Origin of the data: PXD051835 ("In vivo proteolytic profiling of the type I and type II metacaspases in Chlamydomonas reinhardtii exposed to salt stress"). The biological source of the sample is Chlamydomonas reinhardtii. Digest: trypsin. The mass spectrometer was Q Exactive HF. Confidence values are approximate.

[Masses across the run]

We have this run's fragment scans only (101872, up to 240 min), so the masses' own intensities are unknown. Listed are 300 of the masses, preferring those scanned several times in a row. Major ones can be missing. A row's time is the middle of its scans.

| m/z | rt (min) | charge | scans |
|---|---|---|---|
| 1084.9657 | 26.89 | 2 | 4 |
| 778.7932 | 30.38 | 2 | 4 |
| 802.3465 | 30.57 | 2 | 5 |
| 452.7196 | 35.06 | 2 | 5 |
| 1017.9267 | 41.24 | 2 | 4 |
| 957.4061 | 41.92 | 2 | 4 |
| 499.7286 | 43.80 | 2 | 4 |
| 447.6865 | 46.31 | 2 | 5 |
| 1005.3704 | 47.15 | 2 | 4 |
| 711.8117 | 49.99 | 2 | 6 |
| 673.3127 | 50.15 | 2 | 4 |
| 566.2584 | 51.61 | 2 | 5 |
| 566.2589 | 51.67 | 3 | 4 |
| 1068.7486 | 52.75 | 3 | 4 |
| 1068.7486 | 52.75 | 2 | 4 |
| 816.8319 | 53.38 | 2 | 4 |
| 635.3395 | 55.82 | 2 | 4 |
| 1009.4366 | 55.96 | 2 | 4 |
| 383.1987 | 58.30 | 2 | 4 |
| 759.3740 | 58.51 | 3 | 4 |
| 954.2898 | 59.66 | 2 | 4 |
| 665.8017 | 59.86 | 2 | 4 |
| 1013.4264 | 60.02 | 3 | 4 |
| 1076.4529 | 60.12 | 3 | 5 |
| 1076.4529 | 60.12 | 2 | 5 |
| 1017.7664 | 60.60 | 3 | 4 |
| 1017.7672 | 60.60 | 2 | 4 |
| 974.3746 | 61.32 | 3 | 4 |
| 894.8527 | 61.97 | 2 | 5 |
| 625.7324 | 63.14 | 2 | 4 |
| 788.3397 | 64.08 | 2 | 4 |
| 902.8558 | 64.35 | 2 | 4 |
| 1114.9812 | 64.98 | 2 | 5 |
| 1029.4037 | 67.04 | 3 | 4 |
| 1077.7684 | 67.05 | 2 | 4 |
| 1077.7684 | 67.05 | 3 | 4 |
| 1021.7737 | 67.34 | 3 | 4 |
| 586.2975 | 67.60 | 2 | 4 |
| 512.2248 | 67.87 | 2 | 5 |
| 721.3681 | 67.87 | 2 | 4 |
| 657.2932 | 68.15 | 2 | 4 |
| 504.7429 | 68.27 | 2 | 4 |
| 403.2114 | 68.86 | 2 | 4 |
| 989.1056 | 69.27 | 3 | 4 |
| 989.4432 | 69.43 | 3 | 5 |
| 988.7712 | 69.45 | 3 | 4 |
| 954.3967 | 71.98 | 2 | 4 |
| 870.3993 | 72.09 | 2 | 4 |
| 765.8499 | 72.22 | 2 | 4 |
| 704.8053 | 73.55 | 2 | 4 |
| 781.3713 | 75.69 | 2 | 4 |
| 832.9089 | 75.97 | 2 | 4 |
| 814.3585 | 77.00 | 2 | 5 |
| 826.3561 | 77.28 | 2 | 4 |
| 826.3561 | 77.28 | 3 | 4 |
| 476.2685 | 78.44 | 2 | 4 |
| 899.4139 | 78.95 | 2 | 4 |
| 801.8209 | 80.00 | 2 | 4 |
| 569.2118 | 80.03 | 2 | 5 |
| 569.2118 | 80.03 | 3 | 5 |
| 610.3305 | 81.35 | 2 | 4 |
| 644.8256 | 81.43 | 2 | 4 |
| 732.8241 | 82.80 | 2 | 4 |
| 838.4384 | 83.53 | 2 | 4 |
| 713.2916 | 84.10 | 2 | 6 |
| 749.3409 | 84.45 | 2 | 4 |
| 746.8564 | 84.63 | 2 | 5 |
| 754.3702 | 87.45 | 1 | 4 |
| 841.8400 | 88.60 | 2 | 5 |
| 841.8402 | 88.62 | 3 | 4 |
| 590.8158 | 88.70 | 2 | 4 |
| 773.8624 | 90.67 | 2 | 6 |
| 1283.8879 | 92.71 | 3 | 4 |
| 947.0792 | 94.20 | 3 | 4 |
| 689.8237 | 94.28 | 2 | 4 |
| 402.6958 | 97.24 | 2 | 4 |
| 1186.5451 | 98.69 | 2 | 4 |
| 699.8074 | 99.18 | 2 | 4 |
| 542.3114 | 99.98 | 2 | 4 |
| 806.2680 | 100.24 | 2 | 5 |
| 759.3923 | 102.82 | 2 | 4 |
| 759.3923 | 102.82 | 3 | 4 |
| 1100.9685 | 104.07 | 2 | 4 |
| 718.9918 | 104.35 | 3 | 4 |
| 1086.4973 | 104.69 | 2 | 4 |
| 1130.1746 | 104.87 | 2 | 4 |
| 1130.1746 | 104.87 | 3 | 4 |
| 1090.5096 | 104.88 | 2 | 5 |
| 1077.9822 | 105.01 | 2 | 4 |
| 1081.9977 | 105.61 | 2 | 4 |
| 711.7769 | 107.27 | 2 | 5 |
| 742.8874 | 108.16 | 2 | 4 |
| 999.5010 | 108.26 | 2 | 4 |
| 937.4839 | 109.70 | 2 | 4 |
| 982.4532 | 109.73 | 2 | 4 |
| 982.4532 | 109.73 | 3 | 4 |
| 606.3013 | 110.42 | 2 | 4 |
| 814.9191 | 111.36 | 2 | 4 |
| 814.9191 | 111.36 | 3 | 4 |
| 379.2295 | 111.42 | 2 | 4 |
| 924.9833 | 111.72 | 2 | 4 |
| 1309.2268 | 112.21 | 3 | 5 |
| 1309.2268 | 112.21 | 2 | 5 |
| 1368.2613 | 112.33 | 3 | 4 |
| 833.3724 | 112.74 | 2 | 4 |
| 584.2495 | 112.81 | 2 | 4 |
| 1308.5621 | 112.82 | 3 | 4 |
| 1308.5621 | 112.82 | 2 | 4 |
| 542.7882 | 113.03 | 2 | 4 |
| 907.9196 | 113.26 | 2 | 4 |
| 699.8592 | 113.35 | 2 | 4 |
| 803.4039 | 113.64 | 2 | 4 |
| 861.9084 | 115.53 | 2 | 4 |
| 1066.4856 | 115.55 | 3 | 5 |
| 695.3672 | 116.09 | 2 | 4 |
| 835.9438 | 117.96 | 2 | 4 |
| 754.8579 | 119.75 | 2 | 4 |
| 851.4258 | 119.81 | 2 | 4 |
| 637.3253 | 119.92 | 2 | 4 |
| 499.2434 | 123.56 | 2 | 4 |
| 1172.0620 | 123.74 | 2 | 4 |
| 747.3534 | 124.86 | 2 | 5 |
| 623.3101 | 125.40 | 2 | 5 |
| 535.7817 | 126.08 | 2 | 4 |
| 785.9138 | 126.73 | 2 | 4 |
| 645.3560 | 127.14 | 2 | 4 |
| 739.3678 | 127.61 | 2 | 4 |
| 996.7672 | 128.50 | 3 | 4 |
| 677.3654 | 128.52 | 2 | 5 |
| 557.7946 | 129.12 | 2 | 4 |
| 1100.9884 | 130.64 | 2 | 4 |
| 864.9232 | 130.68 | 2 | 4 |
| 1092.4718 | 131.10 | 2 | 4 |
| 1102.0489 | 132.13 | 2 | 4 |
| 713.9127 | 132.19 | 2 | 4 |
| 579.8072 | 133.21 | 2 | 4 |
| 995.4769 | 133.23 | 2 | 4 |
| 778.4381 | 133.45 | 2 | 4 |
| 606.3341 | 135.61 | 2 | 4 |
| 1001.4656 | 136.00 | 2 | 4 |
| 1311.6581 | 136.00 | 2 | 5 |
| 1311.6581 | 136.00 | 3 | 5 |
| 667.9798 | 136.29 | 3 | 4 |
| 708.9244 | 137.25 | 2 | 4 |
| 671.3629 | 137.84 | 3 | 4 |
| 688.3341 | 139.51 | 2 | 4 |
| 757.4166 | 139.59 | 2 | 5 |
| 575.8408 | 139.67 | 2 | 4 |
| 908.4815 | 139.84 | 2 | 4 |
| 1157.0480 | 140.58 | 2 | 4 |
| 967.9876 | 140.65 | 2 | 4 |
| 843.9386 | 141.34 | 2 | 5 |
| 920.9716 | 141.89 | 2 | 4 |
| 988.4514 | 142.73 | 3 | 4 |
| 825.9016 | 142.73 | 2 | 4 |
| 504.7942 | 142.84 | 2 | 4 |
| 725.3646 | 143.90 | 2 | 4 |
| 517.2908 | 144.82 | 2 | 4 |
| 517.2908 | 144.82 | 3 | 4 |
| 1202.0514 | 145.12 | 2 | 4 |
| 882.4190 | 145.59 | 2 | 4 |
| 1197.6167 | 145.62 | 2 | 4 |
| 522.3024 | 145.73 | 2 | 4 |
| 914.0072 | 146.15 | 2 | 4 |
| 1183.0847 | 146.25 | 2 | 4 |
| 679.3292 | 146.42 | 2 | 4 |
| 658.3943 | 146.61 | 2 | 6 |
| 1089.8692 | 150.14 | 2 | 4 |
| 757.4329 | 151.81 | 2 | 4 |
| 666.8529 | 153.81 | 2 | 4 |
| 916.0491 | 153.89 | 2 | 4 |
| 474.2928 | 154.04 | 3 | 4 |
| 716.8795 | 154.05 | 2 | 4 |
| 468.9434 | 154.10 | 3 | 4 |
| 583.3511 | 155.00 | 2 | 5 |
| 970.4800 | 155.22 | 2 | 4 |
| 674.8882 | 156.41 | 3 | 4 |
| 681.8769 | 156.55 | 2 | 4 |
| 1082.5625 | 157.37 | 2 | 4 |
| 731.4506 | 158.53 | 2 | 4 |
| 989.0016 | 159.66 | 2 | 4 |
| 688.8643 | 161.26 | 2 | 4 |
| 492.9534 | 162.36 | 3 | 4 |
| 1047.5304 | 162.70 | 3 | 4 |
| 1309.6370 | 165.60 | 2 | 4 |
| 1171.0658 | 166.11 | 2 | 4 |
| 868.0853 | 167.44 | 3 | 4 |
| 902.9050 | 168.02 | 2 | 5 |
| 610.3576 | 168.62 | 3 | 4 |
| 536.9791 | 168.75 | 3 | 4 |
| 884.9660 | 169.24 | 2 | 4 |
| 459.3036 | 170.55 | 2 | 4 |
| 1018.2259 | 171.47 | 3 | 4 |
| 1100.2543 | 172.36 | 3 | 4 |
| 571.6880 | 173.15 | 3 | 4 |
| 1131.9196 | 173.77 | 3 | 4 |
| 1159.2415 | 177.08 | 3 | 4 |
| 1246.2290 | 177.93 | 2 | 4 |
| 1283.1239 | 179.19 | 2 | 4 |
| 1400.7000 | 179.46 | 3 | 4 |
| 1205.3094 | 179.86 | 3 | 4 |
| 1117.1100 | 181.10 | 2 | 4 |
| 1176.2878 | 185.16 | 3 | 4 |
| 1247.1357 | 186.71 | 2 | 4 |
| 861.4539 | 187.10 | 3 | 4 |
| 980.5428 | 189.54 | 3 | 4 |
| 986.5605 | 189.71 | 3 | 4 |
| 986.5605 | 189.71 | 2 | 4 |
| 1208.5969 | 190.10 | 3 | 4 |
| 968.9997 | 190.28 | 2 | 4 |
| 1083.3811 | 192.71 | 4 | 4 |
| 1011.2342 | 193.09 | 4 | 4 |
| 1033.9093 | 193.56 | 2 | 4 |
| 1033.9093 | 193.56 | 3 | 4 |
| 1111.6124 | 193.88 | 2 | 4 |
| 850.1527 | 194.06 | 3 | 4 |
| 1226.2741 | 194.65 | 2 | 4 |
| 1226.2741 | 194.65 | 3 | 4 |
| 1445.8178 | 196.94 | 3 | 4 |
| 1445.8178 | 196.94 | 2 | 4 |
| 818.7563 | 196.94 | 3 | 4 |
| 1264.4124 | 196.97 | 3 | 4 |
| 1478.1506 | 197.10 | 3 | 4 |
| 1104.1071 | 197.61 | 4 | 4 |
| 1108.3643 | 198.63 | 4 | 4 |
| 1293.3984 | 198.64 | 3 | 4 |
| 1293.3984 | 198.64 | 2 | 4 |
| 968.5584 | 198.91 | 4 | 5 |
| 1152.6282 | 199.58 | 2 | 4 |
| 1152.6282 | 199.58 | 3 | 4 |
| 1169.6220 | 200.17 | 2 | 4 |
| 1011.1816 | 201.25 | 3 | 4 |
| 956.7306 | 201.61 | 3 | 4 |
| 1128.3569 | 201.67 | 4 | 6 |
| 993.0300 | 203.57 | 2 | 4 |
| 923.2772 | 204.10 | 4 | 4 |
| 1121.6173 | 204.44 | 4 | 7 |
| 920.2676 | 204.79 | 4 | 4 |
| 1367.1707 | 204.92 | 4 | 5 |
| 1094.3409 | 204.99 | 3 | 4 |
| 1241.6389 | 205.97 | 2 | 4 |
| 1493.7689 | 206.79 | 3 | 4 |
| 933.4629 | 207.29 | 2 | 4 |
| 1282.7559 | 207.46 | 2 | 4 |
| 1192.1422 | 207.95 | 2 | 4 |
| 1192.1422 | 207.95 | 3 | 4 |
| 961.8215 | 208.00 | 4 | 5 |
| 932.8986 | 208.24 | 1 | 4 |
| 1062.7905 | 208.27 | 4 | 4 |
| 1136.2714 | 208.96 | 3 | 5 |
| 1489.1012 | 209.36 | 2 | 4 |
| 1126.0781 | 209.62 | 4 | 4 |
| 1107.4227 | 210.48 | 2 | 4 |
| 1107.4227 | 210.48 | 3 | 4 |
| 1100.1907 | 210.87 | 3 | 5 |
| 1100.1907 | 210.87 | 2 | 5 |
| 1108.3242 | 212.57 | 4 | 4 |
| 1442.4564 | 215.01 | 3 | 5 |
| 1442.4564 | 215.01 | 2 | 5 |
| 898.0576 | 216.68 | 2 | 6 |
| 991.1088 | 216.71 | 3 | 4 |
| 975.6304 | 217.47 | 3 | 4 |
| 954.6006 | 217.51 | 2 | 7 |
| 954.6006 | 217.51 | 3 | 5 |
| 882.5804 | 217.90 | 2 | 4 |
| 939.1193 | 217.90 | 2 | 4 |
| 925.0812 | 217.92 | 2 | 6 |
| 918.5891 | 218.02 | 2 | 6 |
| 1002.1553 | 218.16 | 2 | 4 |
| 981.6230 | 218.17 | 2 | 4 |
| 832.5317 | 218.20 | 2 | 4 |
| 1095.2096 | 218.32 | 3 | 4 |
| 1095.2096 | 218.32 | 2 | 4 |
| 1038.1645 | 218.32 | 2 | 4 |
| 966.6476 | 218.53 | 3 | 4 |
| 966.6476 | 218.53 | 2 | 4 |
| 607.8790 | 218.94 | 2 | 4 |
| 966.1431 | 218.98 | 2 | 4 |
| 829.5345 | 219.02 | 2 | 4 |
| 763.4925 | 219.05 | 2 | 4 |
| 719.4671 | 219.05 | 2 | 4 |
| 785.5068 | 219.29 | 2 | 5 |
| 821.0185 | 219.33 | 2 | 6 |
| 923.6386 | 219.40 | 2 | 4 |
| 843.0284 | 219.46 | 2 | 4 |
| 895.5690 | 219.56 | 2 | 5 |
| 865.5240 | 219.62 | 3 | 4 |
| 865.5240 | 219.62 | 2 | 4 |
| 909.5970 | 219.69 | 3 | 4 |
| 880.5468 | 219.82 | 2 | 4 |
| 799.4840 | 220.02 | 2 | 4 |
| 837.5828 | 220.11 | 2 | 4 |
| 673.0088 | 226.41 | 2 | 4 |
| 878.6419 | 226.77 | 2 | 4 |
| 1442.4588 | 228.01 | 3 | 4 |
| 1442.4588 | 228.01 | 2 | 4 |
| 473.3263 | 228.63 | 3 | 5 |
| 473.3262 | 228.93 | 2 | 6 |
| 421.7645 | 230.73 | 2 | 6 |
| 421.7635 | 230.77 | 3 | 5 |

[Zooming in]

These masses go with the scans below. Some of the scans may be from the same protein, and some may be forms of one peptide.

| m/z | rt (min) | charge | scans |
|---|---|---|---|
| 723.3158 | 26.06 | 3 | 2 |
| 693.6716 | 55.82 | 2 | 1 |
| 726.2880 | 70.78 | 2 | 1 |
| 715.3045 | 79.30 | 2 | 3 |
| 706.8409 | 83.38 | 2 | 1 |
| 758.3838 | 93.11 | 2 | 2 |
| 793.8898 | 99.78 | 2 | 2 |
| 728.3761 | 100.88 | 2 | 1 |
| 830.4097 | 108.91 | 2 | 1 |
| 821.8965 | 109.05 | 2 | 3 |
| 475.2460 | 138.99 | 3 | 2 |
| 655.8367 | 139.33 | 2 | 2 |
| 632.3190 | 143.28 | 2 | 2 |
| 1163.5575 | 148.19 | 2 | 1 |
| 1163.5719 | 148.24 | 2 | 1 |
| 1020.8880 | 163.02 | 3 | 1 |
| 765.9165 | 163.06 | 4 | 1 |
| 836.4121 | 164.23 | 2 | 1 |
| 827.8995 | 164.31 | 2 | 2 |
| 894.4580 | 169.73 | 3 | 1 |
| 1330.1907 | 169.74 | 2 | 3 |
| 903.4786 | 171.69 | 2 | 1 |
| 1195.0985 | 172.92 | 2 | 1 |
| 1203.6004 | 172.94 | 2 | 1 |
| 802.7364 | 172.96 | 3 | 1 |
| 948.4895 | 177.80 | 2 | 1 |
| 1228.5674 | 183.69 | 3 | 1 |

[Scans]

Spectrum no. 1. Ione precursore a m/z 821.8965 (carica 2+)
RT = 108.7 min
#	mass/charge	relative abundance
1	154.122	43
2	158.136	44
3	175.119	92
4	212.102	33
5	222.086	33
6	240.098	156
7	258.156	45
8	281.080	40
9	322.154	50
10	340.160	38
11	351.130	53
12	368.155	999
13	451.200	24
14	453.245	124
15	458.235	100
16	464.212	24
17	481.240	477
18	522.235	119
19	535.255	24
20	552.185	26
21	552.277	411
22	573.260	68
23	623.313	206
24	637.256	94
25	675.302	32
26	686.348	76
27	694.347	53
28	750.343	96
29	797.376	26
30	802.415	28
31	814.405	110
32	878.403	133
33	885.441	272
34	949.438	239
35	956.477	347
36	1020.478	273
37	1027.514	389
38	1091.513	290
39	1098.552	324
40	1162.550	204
Top hit: [Gln->pyro-Glu]-QQQLAAAAQLDAEM[Oxidation]R 0.99
What each peak is: 368.16 [b3]; 481.24 [b4]; 552.28 [b5]; 1027.51 [y10-CH4SO]; 956.48 [y9-CH4SO]; 1098.55 [y11-CH4SO]; 1091.51 [y10]; 1020.48 [y9]; 885.44 [y8-CH4SO]; 949.44 [y8]; 623.31 [b6]; 1162.55 [y11]; 240.10 [b2]; 878.40 [y7]; 453.25 [a4]; 522.24 [y4]; 814.41 [y7-CH4SO]; 458.24 [y4-CH4SO]; 750.34 [y6]; 637.26 [y5]; 175.12 [y1]; 686.35 [y6-CH4SO]; 573.26 [y11-NH3 2+]; 351.13 [b3-NH3]; 694.35 [b7]; 322.15 [y2]; 258.16 [y2-CH4SO]; 340.16 [a3]; 222.09 [b2-H2O]; 212.10 [a2]; 535.26 [b5-NH3]; 451.20 [y3]; 464.21 [b4-NH3]

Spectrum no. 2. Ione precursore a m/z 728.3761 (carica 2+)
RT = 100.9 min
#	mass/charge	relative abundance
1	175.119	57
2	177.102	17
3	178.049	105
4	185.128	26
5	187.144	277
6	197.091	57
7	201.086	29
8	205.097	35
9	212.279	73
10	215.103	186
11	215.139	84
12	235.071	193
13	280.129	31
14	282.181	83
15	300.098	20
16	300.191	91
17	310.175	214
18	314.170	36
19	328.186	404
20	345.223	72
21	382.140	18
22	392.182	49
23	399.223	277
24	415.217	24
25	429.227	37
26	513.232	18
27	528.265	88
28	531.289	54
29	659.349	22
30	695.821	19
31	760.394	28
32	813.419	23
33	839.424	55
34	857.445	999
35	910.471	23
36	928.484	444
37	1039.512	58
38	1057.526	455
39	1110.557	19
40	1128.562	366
Top hit: [Acetyl]-ATLAEAPTQGEGLR 0.99
What each peak is: 857.45 [y8]; 1057.53 [y10]; 928.48 [y9]; 328.19 [b3]; 1128.56 [y11]; 187.14 [internal TL-CO]; 399.22 [b4]; 310.18 [b3-H2O]; 215.10 [b2]; 300.19 [a3]; 528.27 [b5]; 215.14 [internal TL]; 345.22 [y3]; 1039.51 [y10-H2O]; 197.09 [b2-H2O]; 175.12 [y1]; 531.29 [y5]; 429.23 [y8 2+]; 314.17 [internal LAE]; 201.09 [internal AE]; 760.39 [y7]; 185.13 [internal LA]; 415.22 [internal TLAE]; 910.47 [y9-H2O]; 659.35 [y6]; 1110.56 [y11-H2O]; 513.23 [internal PTQGE]

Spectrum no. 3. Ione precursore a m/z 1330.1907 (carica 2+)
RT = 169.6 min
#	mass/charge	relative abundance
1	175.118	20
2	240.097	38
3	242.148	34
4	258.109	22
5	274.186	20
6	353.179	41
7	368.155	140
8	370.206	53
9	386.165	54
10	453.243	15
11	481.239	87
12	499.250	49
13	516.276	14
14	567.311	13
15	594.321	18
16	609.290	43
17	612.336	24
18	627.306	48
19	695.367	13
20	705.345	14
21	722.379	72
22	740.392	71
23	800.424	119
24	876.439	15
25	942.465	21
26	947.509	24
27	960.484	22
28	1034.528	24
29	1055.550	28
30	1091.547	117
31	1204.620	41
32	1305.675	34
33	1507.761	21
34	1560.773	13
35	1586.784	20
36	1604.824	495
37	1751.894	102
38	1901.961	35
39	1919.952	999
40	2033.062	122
Top hit: EQQLQLPAFPTTTIGSFPQTAEVR 0.99
What each peak is: 1604.82 [y15]; 368.16 [b3-H2O]; 2033.06 [y19]; 800.42 [y7]; 1091.55 [y10]; 1751.89 [y16]; 481.24 [b4-H2O]; 722.38 [b6-H2O]; 740.39 [b6]; 386.17 [b3]; 370.21 [internal QQL]; 499.25 [b4]; 627.31 [b5]; 609.29 [b5-H2O]; 1204.62 [y11]; 240.10 [b2-H2O]; 1901.96 [y18-H2O]; 1305.68 [y12]; 242.15 [internal QL]; 1055.55 [b9]; 1034.53 [y9]; 258.11 [b2]; 960.48 [y18 2+]; 1507.76 [y14]; 175.12 [y1]; 274.19 [y2]; 876.44 [y16 2+]

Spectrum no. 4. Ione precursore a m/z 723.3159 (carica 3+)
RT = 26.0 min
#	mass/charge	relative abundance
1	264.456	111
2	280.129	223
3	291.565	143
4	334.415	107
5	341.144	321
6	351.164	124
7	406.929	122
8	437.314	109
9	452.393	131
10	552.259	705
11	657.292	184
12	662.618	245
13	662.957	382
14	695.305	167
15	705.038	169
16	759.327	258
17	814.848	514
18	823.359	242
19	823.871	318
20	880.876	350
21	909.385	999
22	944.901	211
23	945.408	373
Top hit: [Gln->pyro-Glu]-QAPAGDQQNGDAGSRDGQEQR 0.90
What each peak is: 909.39 [y17 2+]; 552.26 [y10 2+]; 814.85 [y15-NH3 2+]; 662.96 [y19 3+ M+1]; 945.41 [y18 2+ M+1]; 880.88 [y16 2+]; 341.14 [internal PAGD]; 759.33 [y14 2+]; 662.62 [y19 3+]; 823.36 [y15 2+]; 280.13 [b3]; 944.90 [y18 2+]; 695.31 [y13 2+]; 351.16 [b4]

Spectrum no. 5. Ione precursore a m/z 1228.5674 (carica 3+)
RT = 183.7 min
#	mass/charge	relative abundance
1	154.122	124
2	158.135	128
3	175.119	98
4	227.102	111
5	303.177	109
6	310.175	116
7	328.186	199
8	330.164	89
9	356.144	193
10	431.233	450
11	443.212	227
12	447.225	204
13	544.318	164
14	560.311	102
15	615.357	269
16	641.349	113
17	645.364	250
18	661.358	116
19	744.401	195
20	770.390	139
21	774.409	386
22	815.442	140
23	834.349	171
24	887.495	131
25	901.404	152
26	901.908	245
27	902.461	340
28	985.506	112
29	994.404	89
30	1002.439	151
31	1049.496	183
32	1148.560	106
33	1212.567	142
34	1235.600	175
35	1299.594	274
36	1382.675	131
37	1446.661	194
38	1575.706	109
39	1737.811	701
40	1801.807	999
Top hit: MATIDKEIFDDSTEDALPEEFSYMSAEAIQQR picked at isotope +3 0.90
What each peak is: 431.23 [y3]; 902.46 [b8]; 615.36 [y5]; 744.40 [y6]; 1446.66 [y25 2+]; 356.14 [internal PEE]; 544.32 [y4]; 815.44 [y7]; 303.18 [y2]; 175.12 [y1]; 330.16 [internal TID]

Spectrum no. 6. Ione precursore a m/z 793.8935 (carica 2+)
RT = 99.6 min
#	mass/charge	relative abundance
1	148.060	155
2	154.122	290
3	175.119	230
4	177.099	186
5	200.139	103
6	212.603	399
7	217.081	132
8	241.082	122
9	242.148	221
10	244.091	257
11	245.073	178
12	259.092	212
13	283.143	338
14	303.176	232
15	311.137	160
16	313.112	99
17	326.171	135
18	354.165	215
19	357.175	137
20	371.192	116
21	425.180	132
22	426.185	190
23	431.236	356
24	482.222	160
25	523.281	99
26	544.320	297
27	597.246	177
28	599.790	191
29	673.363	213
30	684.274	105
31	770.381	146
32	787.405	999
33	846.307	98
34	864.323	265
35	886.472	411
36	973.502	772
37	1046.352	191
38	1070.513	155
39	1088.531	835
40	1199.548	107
Top hit: QEIQDSVNELQQR 0.99
What each peak is: 787.41 [y6]; 1088.53 [y9]; 973.50 [y8]; 886.47 [y7]; 431.24 [y3]; 544.32 [y4]; 244.09 [internal QD]; 303.18 [y2]; 175.12 [y1]; 242.15 [internal IQ]; 354.17 [b3-NH3]; 673.36 [y5]; 599.79 [y10-H2O 2+]; 597.25 [b5-NH3]; 482.22 [b4-NH3]; 1070.51 [y9-H2O]; 770.38 [y6-NH3]; 357.18 [internal IQD]; 241.08 [b2-NH3]; 371.19 [b3]

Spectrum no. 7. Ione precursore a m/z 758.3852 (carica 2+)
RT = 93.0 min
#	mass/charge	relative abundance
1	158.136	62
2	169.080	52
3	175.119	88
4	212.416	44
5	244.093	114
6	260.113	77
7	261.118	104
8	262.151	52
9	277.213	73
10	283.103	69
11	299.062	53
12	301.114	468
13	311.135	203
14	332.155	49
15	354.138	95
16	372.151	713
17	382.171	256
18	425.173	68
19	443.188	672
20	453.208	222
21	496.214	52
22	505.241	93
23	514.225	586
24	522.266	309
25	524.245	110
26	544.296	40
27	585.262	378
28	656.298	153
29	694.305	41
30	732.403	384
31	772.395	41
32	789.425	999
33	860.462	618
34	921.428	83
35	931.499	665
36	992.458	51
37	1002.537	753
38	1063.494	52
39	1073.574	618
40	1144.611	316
Top hit: [Acetyl]-SGGGAAAAAAGPLPYSR 0.99
What each peak is: 789.43 [y7]; 1002.54 [y10]; 372.15 [b5]; 443.19 [b6]; 931.50 [y9]; 860.46 [y8]; 1073.57 [y11]; 514.23 [b7]; 301.11 [b4]; 732.40 [y6]; 585.26 [b8]; 1144.61 [y12]; 522.27 [y4]; 656.30 [b9]; 244.09 [b3]; 354.14 [b5-H2O]; 505.24 [y4-NH3]; 175.12 [y1]; 283.10 [b4-H2O]; 425.17 [b6-H2O]; 496.21 [b7-H2O]; 262.15 [y2]; 772.40 [y7-NH3]

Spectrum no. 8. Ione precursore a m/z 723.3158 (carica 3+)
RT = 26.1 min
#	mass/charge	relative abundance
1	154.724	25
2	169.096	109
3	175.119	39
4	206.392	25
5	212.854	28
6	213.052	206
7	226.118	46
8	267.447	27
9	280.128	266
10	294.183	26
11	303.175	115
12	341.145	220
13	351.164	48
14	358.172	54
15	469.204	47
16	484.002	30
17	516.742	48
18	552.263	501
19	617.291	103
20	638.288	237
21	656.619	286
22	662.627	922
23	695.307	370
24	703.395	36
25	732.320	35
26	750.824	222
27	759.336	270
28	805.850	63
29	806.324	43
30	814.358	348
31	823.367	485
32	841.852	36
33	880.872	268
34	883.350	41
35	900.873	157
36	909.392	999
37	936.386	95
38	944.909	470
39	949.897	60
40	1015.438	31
Same precursor as scan 4 and at about the same time. Recurring here: scan 4's y10 2+, y13 2+, y14 2+, y15 2+, y16 2+, y17 2+, y18 2+ and y19 3+.
Top hit: [Gln->pyro-Glu]-QAPAGDQQNGDAGSRDGQEQR 0.99
What each peak is: 909.39 [y17 2+]; 662.63 [y19 3+]; 552.26 [y10 2+]; 823.37 [y15 2+]; 944.91 [y18 2+]; 695.31 [y13 2+]; 814.36 [y15-H2O 2+]; 759.34 [y14 2+]; 880.87 [y16 2+]; 280.13 [b3]; 638.29 [y12 2+]; 750.82 [y14-NH3 2+]; 341.15 [internal PAGD]; 900.87 [y17-NH3 2+]; 303.18 [y2]; 169.10 [internal AP]; 617.29 [y5]; 936.39 [y18-NH3 2+]; 516.74 [y9 2+]; 351.16 [b4]; 469.20 [internal PAGDQ]; 226.12 [internal PAG]; 175.12 [y1]; 732.32 [y6]; 1015.44 [y9-NH3]

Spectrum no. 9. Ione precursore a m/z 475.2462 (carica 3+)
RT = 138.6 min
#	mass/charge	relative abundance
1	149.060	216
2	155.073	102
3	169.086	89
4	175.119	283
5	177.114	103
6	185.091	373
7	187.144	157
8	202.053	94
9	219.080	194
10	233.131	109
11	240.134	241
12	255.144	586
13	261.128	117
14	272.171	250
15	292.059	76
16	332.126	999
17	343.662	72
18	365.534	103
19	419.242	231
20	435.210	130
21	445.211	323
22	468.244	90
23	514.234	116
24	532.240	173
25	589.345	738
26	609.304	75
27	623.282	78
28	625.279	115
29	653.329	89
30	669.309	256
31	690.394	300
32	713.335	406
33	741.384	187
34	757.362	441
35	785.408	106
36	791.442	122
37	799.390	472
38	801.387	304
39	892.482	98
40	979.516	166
Top hit: [Acetyl]-AAM[Oxidation]LSTTTIGFPR 0.99
What each peak is: 332.13 [b3]; 589.35 [y5]; 255.14 [y2-NH3]; 185.09 [b2]; 445.21 [b4]; 690.39 [y6]; 175.12 [y1]; 272.17 [y2]; 419.24 [y3]; 219.08 [internal AM[Oxidation]]; 532.24 [b5]; 979.52 [y9]; 791.44 [y7]; 261.13 [internal M[Oxidation]L]; 514.23 [b5-H2O]; 233.13 [internal M[Oxidation]L-CO]; 892.48 [y8]; 468.24 [b5-CH4SO]

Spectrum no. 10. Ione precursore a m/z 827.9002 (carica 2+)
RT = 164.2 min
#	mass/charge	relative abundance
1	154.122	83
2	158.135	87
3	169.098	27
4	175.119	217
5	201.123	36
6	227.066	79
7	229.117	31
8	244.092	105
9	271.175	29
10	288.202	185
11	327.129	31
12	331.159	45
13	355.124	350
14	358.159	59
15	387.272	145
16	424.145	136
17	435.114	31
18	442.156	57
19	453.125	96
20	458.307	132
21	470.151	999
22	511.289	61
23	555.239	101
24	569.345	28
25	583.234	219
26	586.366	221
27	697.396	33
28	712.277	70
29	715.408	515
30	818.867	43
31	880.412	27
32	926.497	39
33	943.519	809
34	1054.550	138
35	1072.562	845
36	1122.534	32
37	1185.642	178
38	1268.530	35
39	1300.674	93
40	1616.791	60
Top hit: [Gln->pyro-Glu]-QDQDLEDIEQAVIR 0.99
What each peak is: 470.15 [b4]; 1072.56 [y9]; 943.52 [y8]; 715.41 [y6]; 355.12 [b3]; 586.37 [y5]; 583.23 [b5]; 175.12 [y1]; 288.20 [y2]; 1185.64 [y10]; 387.27 [y3]; 1054.55 [y9-H2O]; 458.31 [y4]; 244.09 [internal DQ]; 555.24 [a5]; 453.13 [b4-NH3]; 1300.67 [y11]; 227.07 [b2]; 712.28 [b6]; 358.16 [internal DLE]; 442.16 [a4]; 926.50 [y8-NH3]; 201.12 [internal DL-CO]; 1268.53 [b11]; 697.40 [y6-H2O]; 229.12 [internal DL]; 327.13 [a3]; 271.18 [y2-NH3]; 569.35 [y5-NH3]

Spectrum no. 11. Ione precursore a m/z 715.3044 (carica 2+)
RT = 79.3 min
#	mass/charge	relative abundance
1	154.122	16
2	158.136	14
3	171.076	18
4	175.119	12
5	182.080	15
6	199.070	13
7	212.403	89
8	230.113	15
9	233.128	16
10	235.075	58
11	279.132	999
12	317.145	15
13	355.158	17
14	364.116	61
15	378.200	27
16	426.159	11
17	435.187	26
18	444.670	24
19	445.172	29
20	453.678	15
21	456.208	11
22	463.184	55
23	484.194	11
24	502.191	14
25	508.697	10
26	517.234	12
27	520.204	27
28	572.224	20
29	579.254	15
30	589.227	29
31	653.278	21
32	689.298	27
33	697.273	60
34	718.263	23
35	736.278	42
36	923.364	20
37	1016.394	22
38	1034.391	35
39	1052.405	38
Top hit: M[Oxidation]SEVGSESTQVPY 0.99
What each peak is: 279.13 [y2]; 364.12 [b3]; 235.08 [b2]; 463.18 [b4]; 736.28 [b7]; 1052.41 [b10]; 445.17 [b4-H2O]; 589.23 [b6-H2O]; 378.20 [y3]; 520.20 [b5]; 435.19 [a4]; 718.26 [b7-H2O]; 171.08 [b2-CH4SO]; 317.15 [internal STQ]; 182.08 [y1]; 230.11 [internal TQ]; 502.19 [b5-H2O]; 456.21 [b5-CH4SO]

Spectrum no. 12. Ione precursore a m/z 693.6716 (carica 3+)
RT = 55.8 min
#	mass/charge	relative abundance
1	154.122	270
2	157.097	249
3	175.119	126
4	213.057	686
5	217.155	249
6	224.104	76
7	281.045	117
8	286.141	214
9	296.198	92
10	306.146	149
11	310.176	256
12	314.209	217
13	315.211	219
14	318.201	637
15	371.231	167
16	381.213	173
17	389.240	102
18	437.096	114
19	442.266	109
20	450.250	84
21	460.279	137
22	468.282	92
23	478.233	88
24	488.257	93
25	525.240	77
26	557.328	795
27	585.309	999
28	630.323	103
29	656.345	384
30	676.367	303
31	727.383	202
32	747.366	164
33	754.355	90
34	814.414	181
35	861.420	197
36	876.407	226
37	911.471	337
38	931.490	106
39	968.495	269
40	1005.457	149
Top hit: GVEAPGAGGGGATGAGPSAAPAGGQR picked at isotope +1 0.90
What each peak is: 585.31 [y6]; 656.35 [y7]; 911.47 [y10]; 968.50 [y11]; 157.10 [b2]; 286.14 [b3]; 727.38 [y8]; 861.42 [y22 2+]; 814.41 [y9]; 175.12 [y1]; 488.26 [y5]

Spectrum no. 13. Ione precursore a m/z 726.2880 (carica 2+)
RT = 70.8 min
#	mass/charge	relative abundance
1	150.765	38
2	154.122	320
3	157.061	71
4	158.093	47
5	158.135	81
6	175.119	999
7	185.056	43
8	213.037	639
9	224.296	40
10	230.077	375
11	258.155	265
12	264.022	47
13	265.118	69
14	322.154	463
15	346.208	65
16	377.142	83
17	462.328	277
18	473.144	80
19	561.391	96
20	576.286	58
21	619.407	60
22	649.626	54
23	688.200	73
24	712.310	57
Top hit: unknown

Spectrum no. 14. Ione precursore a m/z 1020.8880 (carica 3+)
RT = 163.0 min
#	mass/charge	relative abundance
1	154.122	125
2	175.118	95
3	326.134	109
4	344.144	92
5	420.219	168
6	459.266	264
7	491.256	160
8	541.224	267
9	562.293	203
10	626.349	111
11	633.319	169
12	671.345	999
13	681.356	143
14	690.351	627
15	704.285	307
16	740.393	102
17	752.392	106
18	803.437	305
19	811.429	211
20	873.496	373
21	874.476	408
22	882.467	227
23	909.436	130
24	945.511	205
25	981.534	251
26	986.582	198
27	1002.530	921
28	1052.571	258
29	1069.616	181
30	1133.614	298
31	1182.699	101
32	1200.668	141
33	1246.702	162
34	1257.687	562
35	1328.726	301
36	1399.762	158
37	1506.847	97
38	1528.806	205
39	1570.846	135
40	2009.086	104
Top hit: AELQLAGGAAVAPVAGGVEAAGK[Butyryl]GAALGAAAGTSR 0.90
What each peak is: 1002.53 [y12]; 690.35 [y8]; 1257.69 [y14]; 874.48 [y10]; 803.44 [y9]; 1328.73 [y15]; 1052.57 [b12]; 981.53 [b11]; 882.47 [b10]; 811.43 [b9]; 945.51 [y11]; 1528.81 [y17]; 562.29 [y6]; 420.22 [y4]; 491.26 [y5]; 1399.76 [y16]; 1200.67 [y13]; 626.35 [b6]; 2009.09 [y23]; 740.39 [b8]; 175.12 [y1]

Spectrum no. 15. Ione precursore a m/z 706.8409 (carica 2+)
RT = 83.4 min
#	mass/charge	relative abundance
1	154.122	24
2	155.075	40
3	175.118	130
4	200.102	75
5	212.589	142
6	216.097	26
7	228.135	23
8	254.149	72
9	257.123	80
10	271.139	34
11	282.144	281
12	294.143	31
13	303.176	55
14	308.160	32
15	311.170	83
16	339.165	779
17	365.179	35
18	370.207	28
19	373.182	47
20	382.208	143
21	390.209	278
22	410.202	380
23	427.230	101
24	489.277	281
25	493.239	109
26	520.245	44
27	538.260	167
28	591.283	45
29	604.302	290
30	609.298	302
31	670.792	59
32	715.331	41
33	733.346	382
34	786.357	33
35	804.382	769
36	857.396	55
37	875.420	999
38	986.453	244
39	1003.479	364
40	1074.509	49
Top hit: [Gln->pyro-Glu]-QGLGAQAAEDVSQR 0.99
What each peak is: 875.42 [y8]; 339.17 [b4]; 804.38 [y7]; 733.35 [y6]; 410.20 [b5]; 1003.48 [y9]; 609.30 [b7]; 604.30 [y5]; 282.14 [b3]; 489.28 [y4]; 390.21 [y3]; 986.45 [y9-NH3]; 538.26 [b6]; 382.21 [a5]; 175.12 [y1]; 493.24 [y9-H2O 2+]; 311.17 [a4]; 257.12 [internal GAQ]; 200.10 [internal AQ]; 254.15 [a3]; 303.18 [y2]; 1074.51 [y10]; 373.18 [y3-NH3]; 591.28 [b7-H2O]; 520.25 [b6-H2O]; 715.33 [y6-H2O]; 271.14 [internal AQA]; 370.21 [internal LGAQ]; 216.10 [internal SQ]; 228.14 [internal GLG]

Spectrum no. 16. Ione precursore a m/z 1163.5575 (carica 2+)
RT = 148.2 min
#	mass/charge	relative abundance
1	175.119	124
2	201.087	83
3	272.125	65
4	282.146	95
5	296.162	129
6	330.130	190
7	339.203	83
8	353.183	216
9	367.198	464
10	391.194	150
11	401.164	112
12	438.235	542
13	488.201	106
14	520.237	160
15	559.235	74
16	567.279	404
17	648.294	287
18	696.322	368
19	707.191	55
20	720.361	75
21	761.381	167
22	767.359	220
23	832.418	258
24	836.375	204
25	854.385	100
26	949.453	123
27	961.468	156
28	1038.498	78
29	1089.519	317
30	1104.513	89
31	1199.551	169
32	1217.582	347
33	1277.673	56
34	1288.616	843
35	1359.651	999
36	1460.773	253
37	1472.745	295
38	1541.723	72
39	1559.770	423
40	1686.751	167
Top hit: [Gln->pyro-Glu]-QALAAEEASLAAQQEALQESER 0.99
What each peak is: 1359.65 [y12]; 1288.62 [y11]; 438.24 [b5]; 367.20 [b4]; 1559.77 [y14]; 567.28 [b6]; 696.32 [b7]; 1217.58 [y10]; 1089.52 [y9]; 1472.75 [y13]; 648.29 [y5]; 832.42 [y7]; 767.36 [b8]; 836.38 [b9-H2O]; 330.13 [internal AEE]; 761.38 [y6]; 520.24 [y4]; 961.47 [y8]; 391.19 [y3]; 296.16 [b3]; 175.12 [y1]; 401.16 [internal AAEE]; 854.39 [b9]; 339.20 [a4]; 201.09 [internal AE]; 272.13 [internal AAE]

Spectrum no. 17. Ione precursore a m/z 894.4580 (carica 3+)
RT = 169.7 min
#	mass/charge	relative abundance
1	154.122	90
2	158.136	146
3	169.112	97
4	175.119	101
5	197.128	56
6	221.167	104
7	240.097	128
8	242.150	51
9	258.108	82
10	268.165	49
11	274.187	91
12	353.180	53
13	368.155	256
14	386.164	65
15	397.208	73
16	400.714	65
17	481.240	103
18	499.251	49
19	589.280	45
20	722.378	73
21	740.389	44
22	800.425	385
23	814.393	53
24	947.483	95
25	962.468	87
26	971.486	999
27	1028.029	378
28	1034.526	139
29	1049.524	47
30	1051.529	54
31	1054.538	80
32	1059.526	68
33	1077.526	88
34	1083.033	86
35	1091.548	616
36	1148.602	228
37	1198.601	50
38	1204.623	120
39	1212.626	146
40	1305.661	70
Top hit: no peptide assigned

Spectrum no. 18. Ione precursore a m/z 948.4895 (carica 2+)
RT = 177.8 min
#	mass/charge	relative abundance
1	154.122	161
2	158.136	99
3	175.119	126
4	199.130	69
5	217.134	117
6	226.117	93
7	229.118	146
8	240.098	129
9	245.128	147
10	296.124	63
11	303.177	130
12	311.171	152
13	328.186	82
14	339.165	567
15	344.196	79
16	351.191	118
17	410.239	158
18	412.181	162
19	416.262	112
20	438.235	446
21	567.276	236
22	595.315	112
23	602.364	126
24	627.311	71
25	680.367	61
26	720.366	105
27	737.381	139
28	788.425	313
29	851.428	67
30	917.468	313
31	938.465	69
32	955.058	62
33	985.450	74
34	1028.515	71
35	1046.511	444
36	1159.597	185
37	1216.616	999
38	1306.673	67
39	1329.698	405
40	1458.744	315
Top hit: [Gln->pyro-Glu]-QQVVELGLEEGESVLGAR 0.99
What each peak is: 1216.62 [y12]; 339.17 [b3]; 438.24 [b4]; 1046.51 [y10]; 1329.70 [y13]; 1458.74 [y14]; 788.43 [y8]; 917.47 [y9]; 567.28 [b5]; 1159.60 [y11]; 410.24 [a4]; 311.17 [a3]; 229.12 [internal VE]; 737.38 [b7]; 303.18 [y3]; 240.10 [b2]; 175.12 [y1]; 602.36 [y6]; 416.26 [y4]; 328.19 [internal VVE]; 680.37 [b6]

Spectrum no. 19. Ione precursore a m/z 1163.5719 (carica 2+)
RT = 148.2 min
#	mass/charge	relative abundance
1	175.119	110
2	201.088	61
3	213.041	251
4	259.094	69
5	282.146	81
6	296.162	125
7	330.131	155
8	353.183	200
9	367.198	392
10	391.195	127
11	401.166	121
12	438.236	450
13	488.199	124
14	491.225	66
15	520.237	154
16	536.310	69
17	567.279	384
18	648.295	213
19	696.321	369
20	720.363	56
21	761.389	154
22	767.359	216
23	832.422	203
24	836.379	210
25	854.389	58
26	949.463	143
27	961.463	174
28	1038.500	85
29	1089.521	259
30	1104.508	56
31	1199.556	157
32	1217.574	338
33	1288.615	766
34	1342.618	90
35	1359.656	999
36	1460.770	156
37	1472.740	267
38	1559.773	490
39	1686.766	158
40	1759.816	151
Same precursor as scan 16 and at about the same time. The peaks in common include scan 16's y7, y8, y9, y10, y11, y12, y13 and y14.
Top hit: [Gln->pyro-Glu]-QALAAEEASLAAQQEALQESER 0.90
What each peak is: 1359.66 [y12]; 1288.62 [y11]; 1559.77 [y14]; 438.24 [b5]; 367.20 [b4]; 567.28 [b6]; 696.32 [b7]; 1217.57 [y10]; 1472.74 [y13]; 1089.52 [y9]; 767.36 [b8]; 648.30 [y5]; 836.38 [b9-H2O]; 832.42 [y7]; 961.46 [y8]; 1199.56 [y10-H2O]; 330.13 [internal AEE]; 520.24 [y4]; 949.46 [b10-H2O]; 391.20 [y3]; 296.16 [b3]; 401.17 [internal AAEE]; 175.12 [y1]; 1342.62 [y12-NH3]; 259.09 [internal EE]; 201.09 [internal AE]; 854.39 [b9]

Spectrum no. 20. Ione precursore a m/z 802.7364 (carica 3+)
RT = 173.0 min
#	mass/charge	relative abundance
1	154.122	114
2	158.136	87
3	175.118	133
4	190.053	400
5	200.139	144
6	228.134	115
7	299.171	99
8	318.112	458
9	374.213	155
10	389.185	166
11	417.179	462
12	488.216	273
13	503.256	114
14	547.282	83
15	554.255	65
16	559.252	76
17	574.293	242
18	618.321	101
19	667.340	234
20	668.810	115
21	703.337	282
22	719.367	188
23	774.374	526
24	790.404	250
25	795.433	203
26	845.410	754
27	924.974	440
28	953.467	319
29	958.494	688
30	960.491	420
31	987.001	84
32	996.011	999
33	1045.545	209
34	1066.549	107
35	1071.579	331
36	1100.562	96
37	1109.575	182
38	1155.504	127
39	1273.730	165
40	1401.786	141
Top hit: QQSINLAQGEAEALYATAEATAR 0.90
What each peak is: 953.47 [y9]; 790.40 [y8]; 667.34 [b6-NH3]; 719.37 [y7]; 175.12 [y1]; 1066.55 [y10]; 618.32 [y6]; 547.28 [y5]; 554.26 [b5-NH3]

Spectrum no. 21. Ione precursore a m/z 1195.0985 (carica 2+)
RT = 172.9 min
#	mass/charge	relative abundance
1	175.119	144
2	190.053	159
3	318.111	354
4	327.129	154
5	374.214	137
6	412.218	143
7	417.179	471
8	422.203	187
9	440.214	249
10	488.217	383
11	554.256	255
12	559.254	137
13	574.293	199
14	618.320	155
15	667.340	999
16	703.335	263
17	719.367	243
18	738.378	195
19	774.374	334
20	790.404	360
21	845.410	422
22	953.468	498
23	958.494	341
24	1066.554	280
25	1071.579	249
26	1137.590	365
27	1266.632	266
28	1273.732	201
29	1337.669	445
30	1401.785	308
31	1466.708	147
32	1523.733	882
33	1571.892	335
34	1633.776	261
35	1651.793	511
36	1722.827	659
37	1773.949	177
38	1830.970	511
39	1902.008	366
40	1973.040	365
Compared with scan 20, the neutral mass is about 17.00 Da lighter. Recurring here: scan 20's y1, y6, y7, y8, y9 and y10.
Top hit: [Gln->pyro-Glu]-QQSINLAQGEAEALYATAEATAR 0.90
What each peak is: 667.34 [b6]; 1523.73 [y15]; 1722.83 [y17]; 1651.79 [y16]; 953.47 [y9]; 1337.67 [y13]; 1137.59 [y11]; 790.40 [y8]; 1066.55 [y10]; 1266.63 [y12]; 1633.78 [y16-H2O]; 554.26 [b5]; 440.21 [b4]; 719.37 [y7]; 738.38 [b7]; 422.20 [b4-H2O]; 618.32 [y6]; 327.13 [b3]; 1466.71 [y14]; 175.12 [y1]; 412.22 [a4]

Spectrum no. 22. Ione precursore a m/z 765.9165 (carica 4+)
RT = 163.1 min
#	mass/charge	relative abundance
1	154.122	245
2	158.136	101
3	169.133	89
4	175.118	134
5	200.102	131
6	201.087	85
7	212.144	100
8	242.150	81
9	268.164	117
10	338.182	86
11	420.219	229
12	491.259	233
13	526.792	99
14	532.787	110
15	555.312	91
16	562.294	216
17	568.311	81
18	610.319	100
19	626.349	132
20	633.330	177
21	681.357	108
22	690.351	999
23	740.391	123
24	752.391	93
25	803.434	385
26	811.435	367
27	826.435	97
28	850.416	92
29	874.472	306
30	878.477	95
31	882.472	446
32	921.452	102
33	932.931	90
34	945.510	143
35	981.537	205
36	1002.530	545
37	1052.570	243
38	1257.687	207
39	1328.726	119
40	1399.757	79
Same neutral mass as scan 14, at another charge and at about the same time. Recurring here: that scan's y8, y9, y10, y11, y12, y14, y15 and y16.
Top hit: AELQLAGGAAVAPVAGGVEAAGK[Butyryl]GAALGAAAGTSR 0.90
What each peak is: 690.35 [y8]; 1002.53 [y12]; 882.47 [b10]; 803.43 [y9]; 811.44 [b9]; 874.47 [y10]; 1052.57 [b12]; 491.26 [y5]; 420.22 [y4]; 562.29 [y6]; 1257.69 [y14]; 981.54 [b11]; 633.33 [y7]; 945.51 [y11]; 175.12 [y1]; 626.35 [b6]; 200.10 [internal GAA]; 740.39 [b8]; 1328.73 [y15]; 268.16 [internal VAP]; 555.31 [b5]; 201.09 [b2]; 242.15 [internal LQ]; 1399.76 [y16]

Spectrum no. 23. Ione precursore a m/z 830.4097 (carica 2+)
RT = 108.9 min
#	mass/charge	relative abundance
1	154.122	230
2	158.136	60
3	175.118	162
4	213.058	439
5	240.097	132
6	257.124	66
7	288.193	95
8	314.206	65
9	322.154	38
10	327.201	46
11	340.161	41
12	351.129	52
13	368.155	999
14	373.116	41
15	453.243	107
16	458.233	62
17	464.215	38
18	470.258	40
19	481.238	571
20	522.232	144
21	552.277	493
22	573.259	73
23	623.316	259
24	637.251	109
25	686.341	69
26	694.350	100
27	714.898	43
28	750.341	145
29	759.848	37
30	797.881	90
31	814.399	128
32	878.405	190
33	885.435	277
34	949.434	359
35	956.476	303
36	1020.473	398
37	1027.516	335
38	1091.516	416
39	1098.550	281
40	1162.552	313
Relative to scan 1, this peptide measures about 17.03 Da heavier. Shared peaks include scan 1's y4, y5, y6, y7, y8, y9, y10 and y11. Shifted by that mass: that scan's b2 to 257.12.
Top hit: QQQLAAAAQLDAEM[Oxidation]R 0.99
What each peak is: 368.16 [b3-NH3]; 481.24 [b4-NH3]; 552.28 [b5-NH3]; 1091.52 [y10]; 1020.47 [y9]; 949.43 [y8]; 1027.52 [y10-CH4SO]; 1162.55 [y11]; 956.48 [y9-CH4SO]; 1098.55 [y11-CH4SO]; 885.44 [y8-CH4SO]; 623.32 [b6-NH3]; 878.41 [y7]; 175.12 [y1]; 750.34 [y6]; 522.23 [y4]; 240.10 [b2-NH3]; 814.40 [y7-CH4SO]; 637.25 [y5]; 694.35 [b7-NH3]; 573.26 [y11-NH3 2+]; 686.34 [y6-CH4SO]; 257.12 [b2]; 458.23 [y4-CH4SO]; 327.20 [internal LAAA]; 322.15 [y2]

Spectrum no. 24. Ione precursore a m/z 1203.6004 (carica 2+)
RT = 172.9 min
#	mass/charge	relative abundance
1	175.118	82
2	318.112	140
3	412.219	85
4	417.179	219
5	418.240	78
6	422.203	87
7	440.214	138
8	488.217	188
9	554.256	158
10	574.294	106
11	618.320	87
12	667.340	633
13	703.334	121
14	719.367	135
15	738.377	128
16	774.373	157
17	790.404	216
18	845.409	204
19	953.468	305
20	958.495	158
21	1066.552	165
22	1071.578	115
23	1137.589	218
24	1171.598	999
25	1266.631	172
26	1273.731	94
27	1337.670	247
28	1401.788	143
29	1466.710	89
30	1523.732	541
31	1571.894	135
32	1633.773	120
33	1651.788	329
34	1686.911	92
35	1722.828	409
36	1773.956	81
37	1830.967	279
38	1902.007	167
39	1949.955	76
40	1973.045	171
Same neutral mass as scan 20, at another charge and at about the same time. The peaks in common include scan 20's y1, y6, y7, y8, y9 and y10.
Top hit: QQSINLAQGEAEALYATAEATAR 0.99
What each peak is: 667.34 [b6-NH3]; 1523.73 [y15]; 1722.83 [y17]; 1651.79 [y16]; 953.47 [y9]; 1337.67 [y13]; 1137.59 [y11]; 790.40 [y8]; 1266.63 [y12]; 1066.55 [y10]; 554.26 [b5-NH3]; 440.21 [b4-NH3]; 719.37 [y7]; 738.38 [b7-NH3]; 1633.77 [y16-H2O]; 1466.71 [y14]; 618.32 [y6]; 175.12 [y1]; 418.24 [y4]; 1949.96 [y19]

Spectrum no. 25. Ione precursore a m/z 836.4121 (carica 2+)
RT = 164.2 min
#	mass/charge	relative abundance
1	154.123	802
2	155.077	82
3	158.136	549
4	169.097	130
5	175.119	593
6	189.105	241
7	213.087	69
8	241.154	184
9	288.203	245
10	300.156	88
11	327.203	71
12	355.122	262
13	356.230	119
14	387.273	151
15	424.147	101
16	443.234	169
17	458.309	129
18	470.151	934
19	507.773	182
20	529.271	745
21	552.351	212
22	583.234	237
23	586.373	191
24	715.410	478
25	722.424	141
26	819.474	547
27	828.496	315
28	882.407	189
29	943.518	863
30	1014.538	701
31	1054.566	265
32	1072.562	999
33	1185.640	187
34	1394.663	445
Against scan 10, the neutral mass is about 17.02 Da heavier. Recurring here: that scan's y2, y3, y4, y5, y6, y8, y9 and y10.
Top hit: QDQDLEDIEQAVIR 0.99
What each peak is: 1072.56 [y9]; 470.15 [b4-NH3]; 943.52 [y8]; 175.12 [y1]; 715.41 [y6]; 828.50 [y7]; 1054.57 [y9-H2O]; 355.12 [b3-NH3]; 288.20 [y2]; 583.23 [b5-NH3]; 586.37 [y5]; 1185.64 [y10]; 387.27 [y3]; 458.31 [y4]

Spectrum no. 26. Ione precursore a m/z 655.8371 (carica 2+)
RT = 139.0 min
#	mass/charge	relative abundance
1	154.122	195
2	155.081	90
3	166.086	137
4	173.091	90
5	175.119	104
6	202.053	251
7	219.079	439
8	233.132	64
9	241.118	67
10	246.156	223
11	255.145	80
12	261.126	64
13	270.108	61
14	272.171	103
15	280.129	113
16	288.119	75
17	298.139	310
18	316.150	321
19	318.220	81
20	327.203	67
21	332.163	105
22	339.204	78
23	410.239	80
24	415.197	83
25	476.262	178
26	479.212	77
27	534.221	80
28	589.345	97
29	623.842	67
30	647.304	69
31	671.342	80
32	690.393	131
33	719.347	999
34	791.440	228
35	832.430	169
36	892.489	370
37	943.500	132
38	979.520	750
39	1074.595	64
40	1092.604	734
Compared with scan 9, the neutral mass is about 113.06 Da lighter. Recurring here: that scan's y1, y2, y5, y6, y7, y8 and y9.
Top hit: AM[Oxidation]LSTTTIGFPR 0.99
What each peak is: 979.52 [y9]; 1092.60 [y10]; 219.08 [b2]; 892.49 [y8]; 791.44 [y7]; 476.26 [y4]; 690.39 [y6]; 332.16 [b3]; 175.12 [y1]; 272.17 [y2]; 589.35 [y5]; 155.08 [b2-CH4SO]; 255.15 [y2-NH3]; 623.84 [parent-CH4SO 2+]; 261.13 [internal M[Oxidation]L]; 233.13 [internal M[Oxidation]L-CO]; 1074.60 [y10-H2O]

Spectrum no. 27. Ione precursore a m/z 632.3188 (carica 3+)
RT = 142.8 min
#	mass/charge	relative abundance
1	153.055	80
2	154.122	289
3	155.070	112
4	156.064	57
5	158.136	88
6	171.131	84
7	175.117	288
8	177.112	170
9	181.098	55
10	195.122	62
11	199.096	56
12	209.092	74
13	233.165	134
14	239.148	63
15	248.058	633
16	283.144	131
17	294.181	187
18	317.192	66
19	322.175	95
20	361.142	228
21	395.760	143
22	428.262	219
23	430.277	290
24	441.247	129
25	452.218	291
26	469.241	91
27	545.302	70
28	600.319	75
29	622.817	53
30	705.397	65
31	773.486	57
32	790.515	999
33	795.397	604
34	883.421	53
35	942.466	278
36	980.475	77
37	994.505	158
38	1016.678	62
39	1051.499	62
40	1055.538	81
Top hit: unknown

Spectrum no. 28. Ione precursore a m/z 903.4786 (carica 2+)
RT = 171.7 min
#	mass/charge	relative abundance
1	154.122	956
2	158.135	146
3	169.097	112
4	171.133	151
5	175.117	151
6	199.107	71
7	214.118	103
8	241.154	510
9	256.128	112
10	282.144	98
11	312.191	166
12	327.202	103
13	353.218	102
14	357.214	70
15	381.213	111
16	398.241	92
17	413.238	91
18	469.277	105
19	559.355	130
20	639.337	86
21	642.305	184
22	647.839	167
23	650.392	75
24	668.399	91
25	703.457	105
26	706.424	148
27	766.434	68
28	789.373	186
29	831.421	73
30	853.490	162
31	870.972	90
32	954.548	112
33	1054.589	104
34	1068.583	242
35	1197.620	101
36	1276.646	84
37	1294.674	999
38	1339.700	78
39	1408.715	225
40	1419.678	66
Top hit: QAVVNPENTFFSVK[Butyryl]R 0.85; else another sequence or form 0.15
What each peak is: 1294.67 [y10]; 1068.58 [y8]; 1408.72 [y11]; 647.84 [y10 2+]; 853.49 [y6]; 175.12 [y1]; 706.42 [y5]; 559.36 [y4]; 954.55 [y7]; 381.21 [b4-NH3]; 214.12 [internal VN]; 1197.62 [y9]; 282.14 [b3-NH3]; 398.24 [b4]; 639.34 [y10-NH3 2+]; 1276.65 [y10-H2O]

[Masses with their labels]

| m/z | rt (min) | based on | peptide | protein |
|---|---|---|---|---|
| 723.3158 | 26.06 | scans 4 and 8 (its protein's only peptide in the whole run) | [Gln->pyro-Glu]-QAPAGDQQNGDAGSRDGQEQR | Uncharacterized protein (A8IS98) (rests on one peptide) |
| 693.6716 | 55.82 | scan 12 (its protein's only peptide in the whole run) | GVEAPGAGGGGATGAGPSAAPAGGQR picked at isotope +1 | RRM domain-containing protein (A0A2K3D3A9) (rests on one peptide) |
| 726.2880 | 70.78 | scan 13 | no label | - |
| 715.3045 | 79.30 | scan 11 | M[Oxidation]SEVGSESTQVPY | Uncharacterized protein (A8HYV3) |
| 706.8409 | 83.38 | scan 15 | [Gln->pyro-Glu]-QGLGAQAAEDVSQR | Uncharacterized protein (A0A2K3CR91) |
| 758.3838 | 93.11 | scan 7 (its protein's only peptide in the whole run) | [Acetyl]-SGGGAAAAAAGPLPYSR | Protein farnesyltransferase/geranylgeranyltransferase type-1 subunit alpha (A0A2K3E5T8) (rests on one peptide) |
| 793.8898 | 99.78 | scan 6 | QEIQDSVNELQQR | Syntaxin 6 (Q8S4W5) |
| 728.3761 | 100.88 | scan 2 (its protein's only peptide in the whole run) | [Acetyl]-ATLAEAPTQGEGLR | Fe/B12 periplasmic-binding domain-containing protein (A0A2K3DP07) (rests on one peptide) |
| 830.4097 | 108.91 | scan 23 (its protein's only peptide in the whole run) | QQQLAAAAQLDAEM[Oxidation]R | RRM domain-containing protein (A0A2K3D3A9) (rests on one peptide) |
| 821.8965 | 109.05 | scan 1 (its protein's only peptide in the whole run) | [Gln->pyro-Glu]-QQQLAAAAQLDAEM[Oxidation]R | RRM domain-containing protein (A0A2K3D3A9) (rests on one peptide) |
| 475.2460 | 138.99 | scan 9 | [Acetyl]-AAM[Oxidation]LSTTTIGFPR | 5-methyltetrahydropteroyltriglutamate--homocysteine S-methyltransferase (A8JH37) |
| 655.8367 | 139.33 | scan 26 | AM[Oxidation]LSTTTIGFPR | 5-methyltetrahydropteroyltriglutamate--homocysteine S-methyltransferase (A8JH37) |
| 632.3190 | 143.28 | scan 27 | no label | - |
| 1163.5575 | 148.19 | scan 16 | [Gln->pyro-Glu]-QALAAEEASLAAQQEALQESER | Uncharacterized protein (A0A2K3CR91) |
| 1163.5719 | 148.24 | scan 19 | [Gln->pyro-Glu]-QALAAEEASLAAQQEALQESER | Uncharacterized protein (A0A2K3CR91) |
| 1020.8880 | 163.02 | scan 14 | AELQLAGGAAVAPVAGGVEAAGK[Butyryl]GAALGAAAGTSR | 5-methyltetrahydropteroyltriglutamate--homocysteine S-methyltransferase (A8JH37) |
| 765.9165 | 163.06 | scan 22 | AELQLAGGAAVAPVAGGVEAAGK[Butyryl]GAALGAAAGTSR | 5-methyltetrahydropteroyltriglutamate--homocysteine S-methyltransferase (A8JH37) |
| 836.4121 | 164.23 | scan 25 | QDQDLEDIEQAVIR | Syntaxin 6 (Q8S4W5) |
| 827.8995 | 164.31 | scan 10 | [Gln->pyro-Glu]-QDQDLEDIEQAVIR | Syntaxin 6 (Q8S4W5) |
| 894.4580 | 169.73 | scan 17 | no label | - |
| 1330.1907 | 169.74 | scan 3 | EQQLQLPAFPTTTIGSFPQTAEVR | 5-methyltetrahydropteroyltriglutamate--homocysteine S-methyltransferase (A8JH37) |
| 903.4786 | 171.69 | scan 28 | QAVVNPENTFFSVK[Butyryl]R | Uncharacterized protein (A8HYV3) |
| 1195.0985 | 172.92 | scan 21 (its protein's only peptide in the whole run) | [Gln->pyro-Glu]-QQSINLAQGEAEALYATAEATAR | Band 7 domain-containing protein (A0A2K3CNF3) (rests on one peptide) |
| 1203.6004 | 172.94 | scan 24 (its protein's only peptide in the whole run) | QQSINLAQGEAEALYATAEATAR | Band 7 domain-containing protein (A0A2K3CNF3) (rests on one peptide) |
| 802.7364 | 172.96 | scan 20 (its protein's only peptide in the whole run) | QQSINLAQGEAEALYATAEATAR | Band 7 domain-containing protein (A0A2K3CNF3) (rests on one peptide) |
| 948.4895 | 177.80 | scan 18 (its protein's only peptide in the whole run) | [Gln->pyro-Glu]-QQVVELGLEEGESVLGAR | Uncharacterized protein (A0A2K3DYG2) (rests on one peptide) |
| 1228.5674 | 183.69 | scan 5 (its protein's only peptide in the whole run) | MATIDKEIFDDSTEDALPEEFSYMSAEAIQQR picked at isotope +3 | AAA+ ATPase domain-containing protein (A8IIP7) (rests on one peptide) |

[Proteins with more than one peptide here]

- Scans 1, 12 and 23: 2 peptides of RRM domain-containing protein (CHLRE_12g499750v5, A0A2K3D3A9). These scans cover residues 443-468 and 740-754 of its 1053 residues.
- Scans 3, 9, 14, 22 and 26: 4 peptides of 5-methyltetrahydropteroyltriglutamate--homocysteine S-methyltransferase (CHLRE_03g180750v5, A8JH37). These scans cover residues 2-14, 437-460 and 775-809 of its 815 residues.
- Scans 6, 10 and 25: 2 peptides of Syntaxin 6 (CHLRE_06g290100v5, Q8S4W5). These scans cover residues 12-24 and 140-153 of its 225 residues.
- Scans 11 and 28: 2 peptides of Uncharacterized protein (CHLRE_06g250100v5, A8HYV3). These scans cover residues 96-110 and 116-128 of its 679 residues.
- Scans 15, 16 and 19: 2 peptides of Uncharacterized protein (CHLRE_17g734350v5, A0A2K3CR91). These scans cover residues 415-428 and 1135-1156 of its 1694 residues.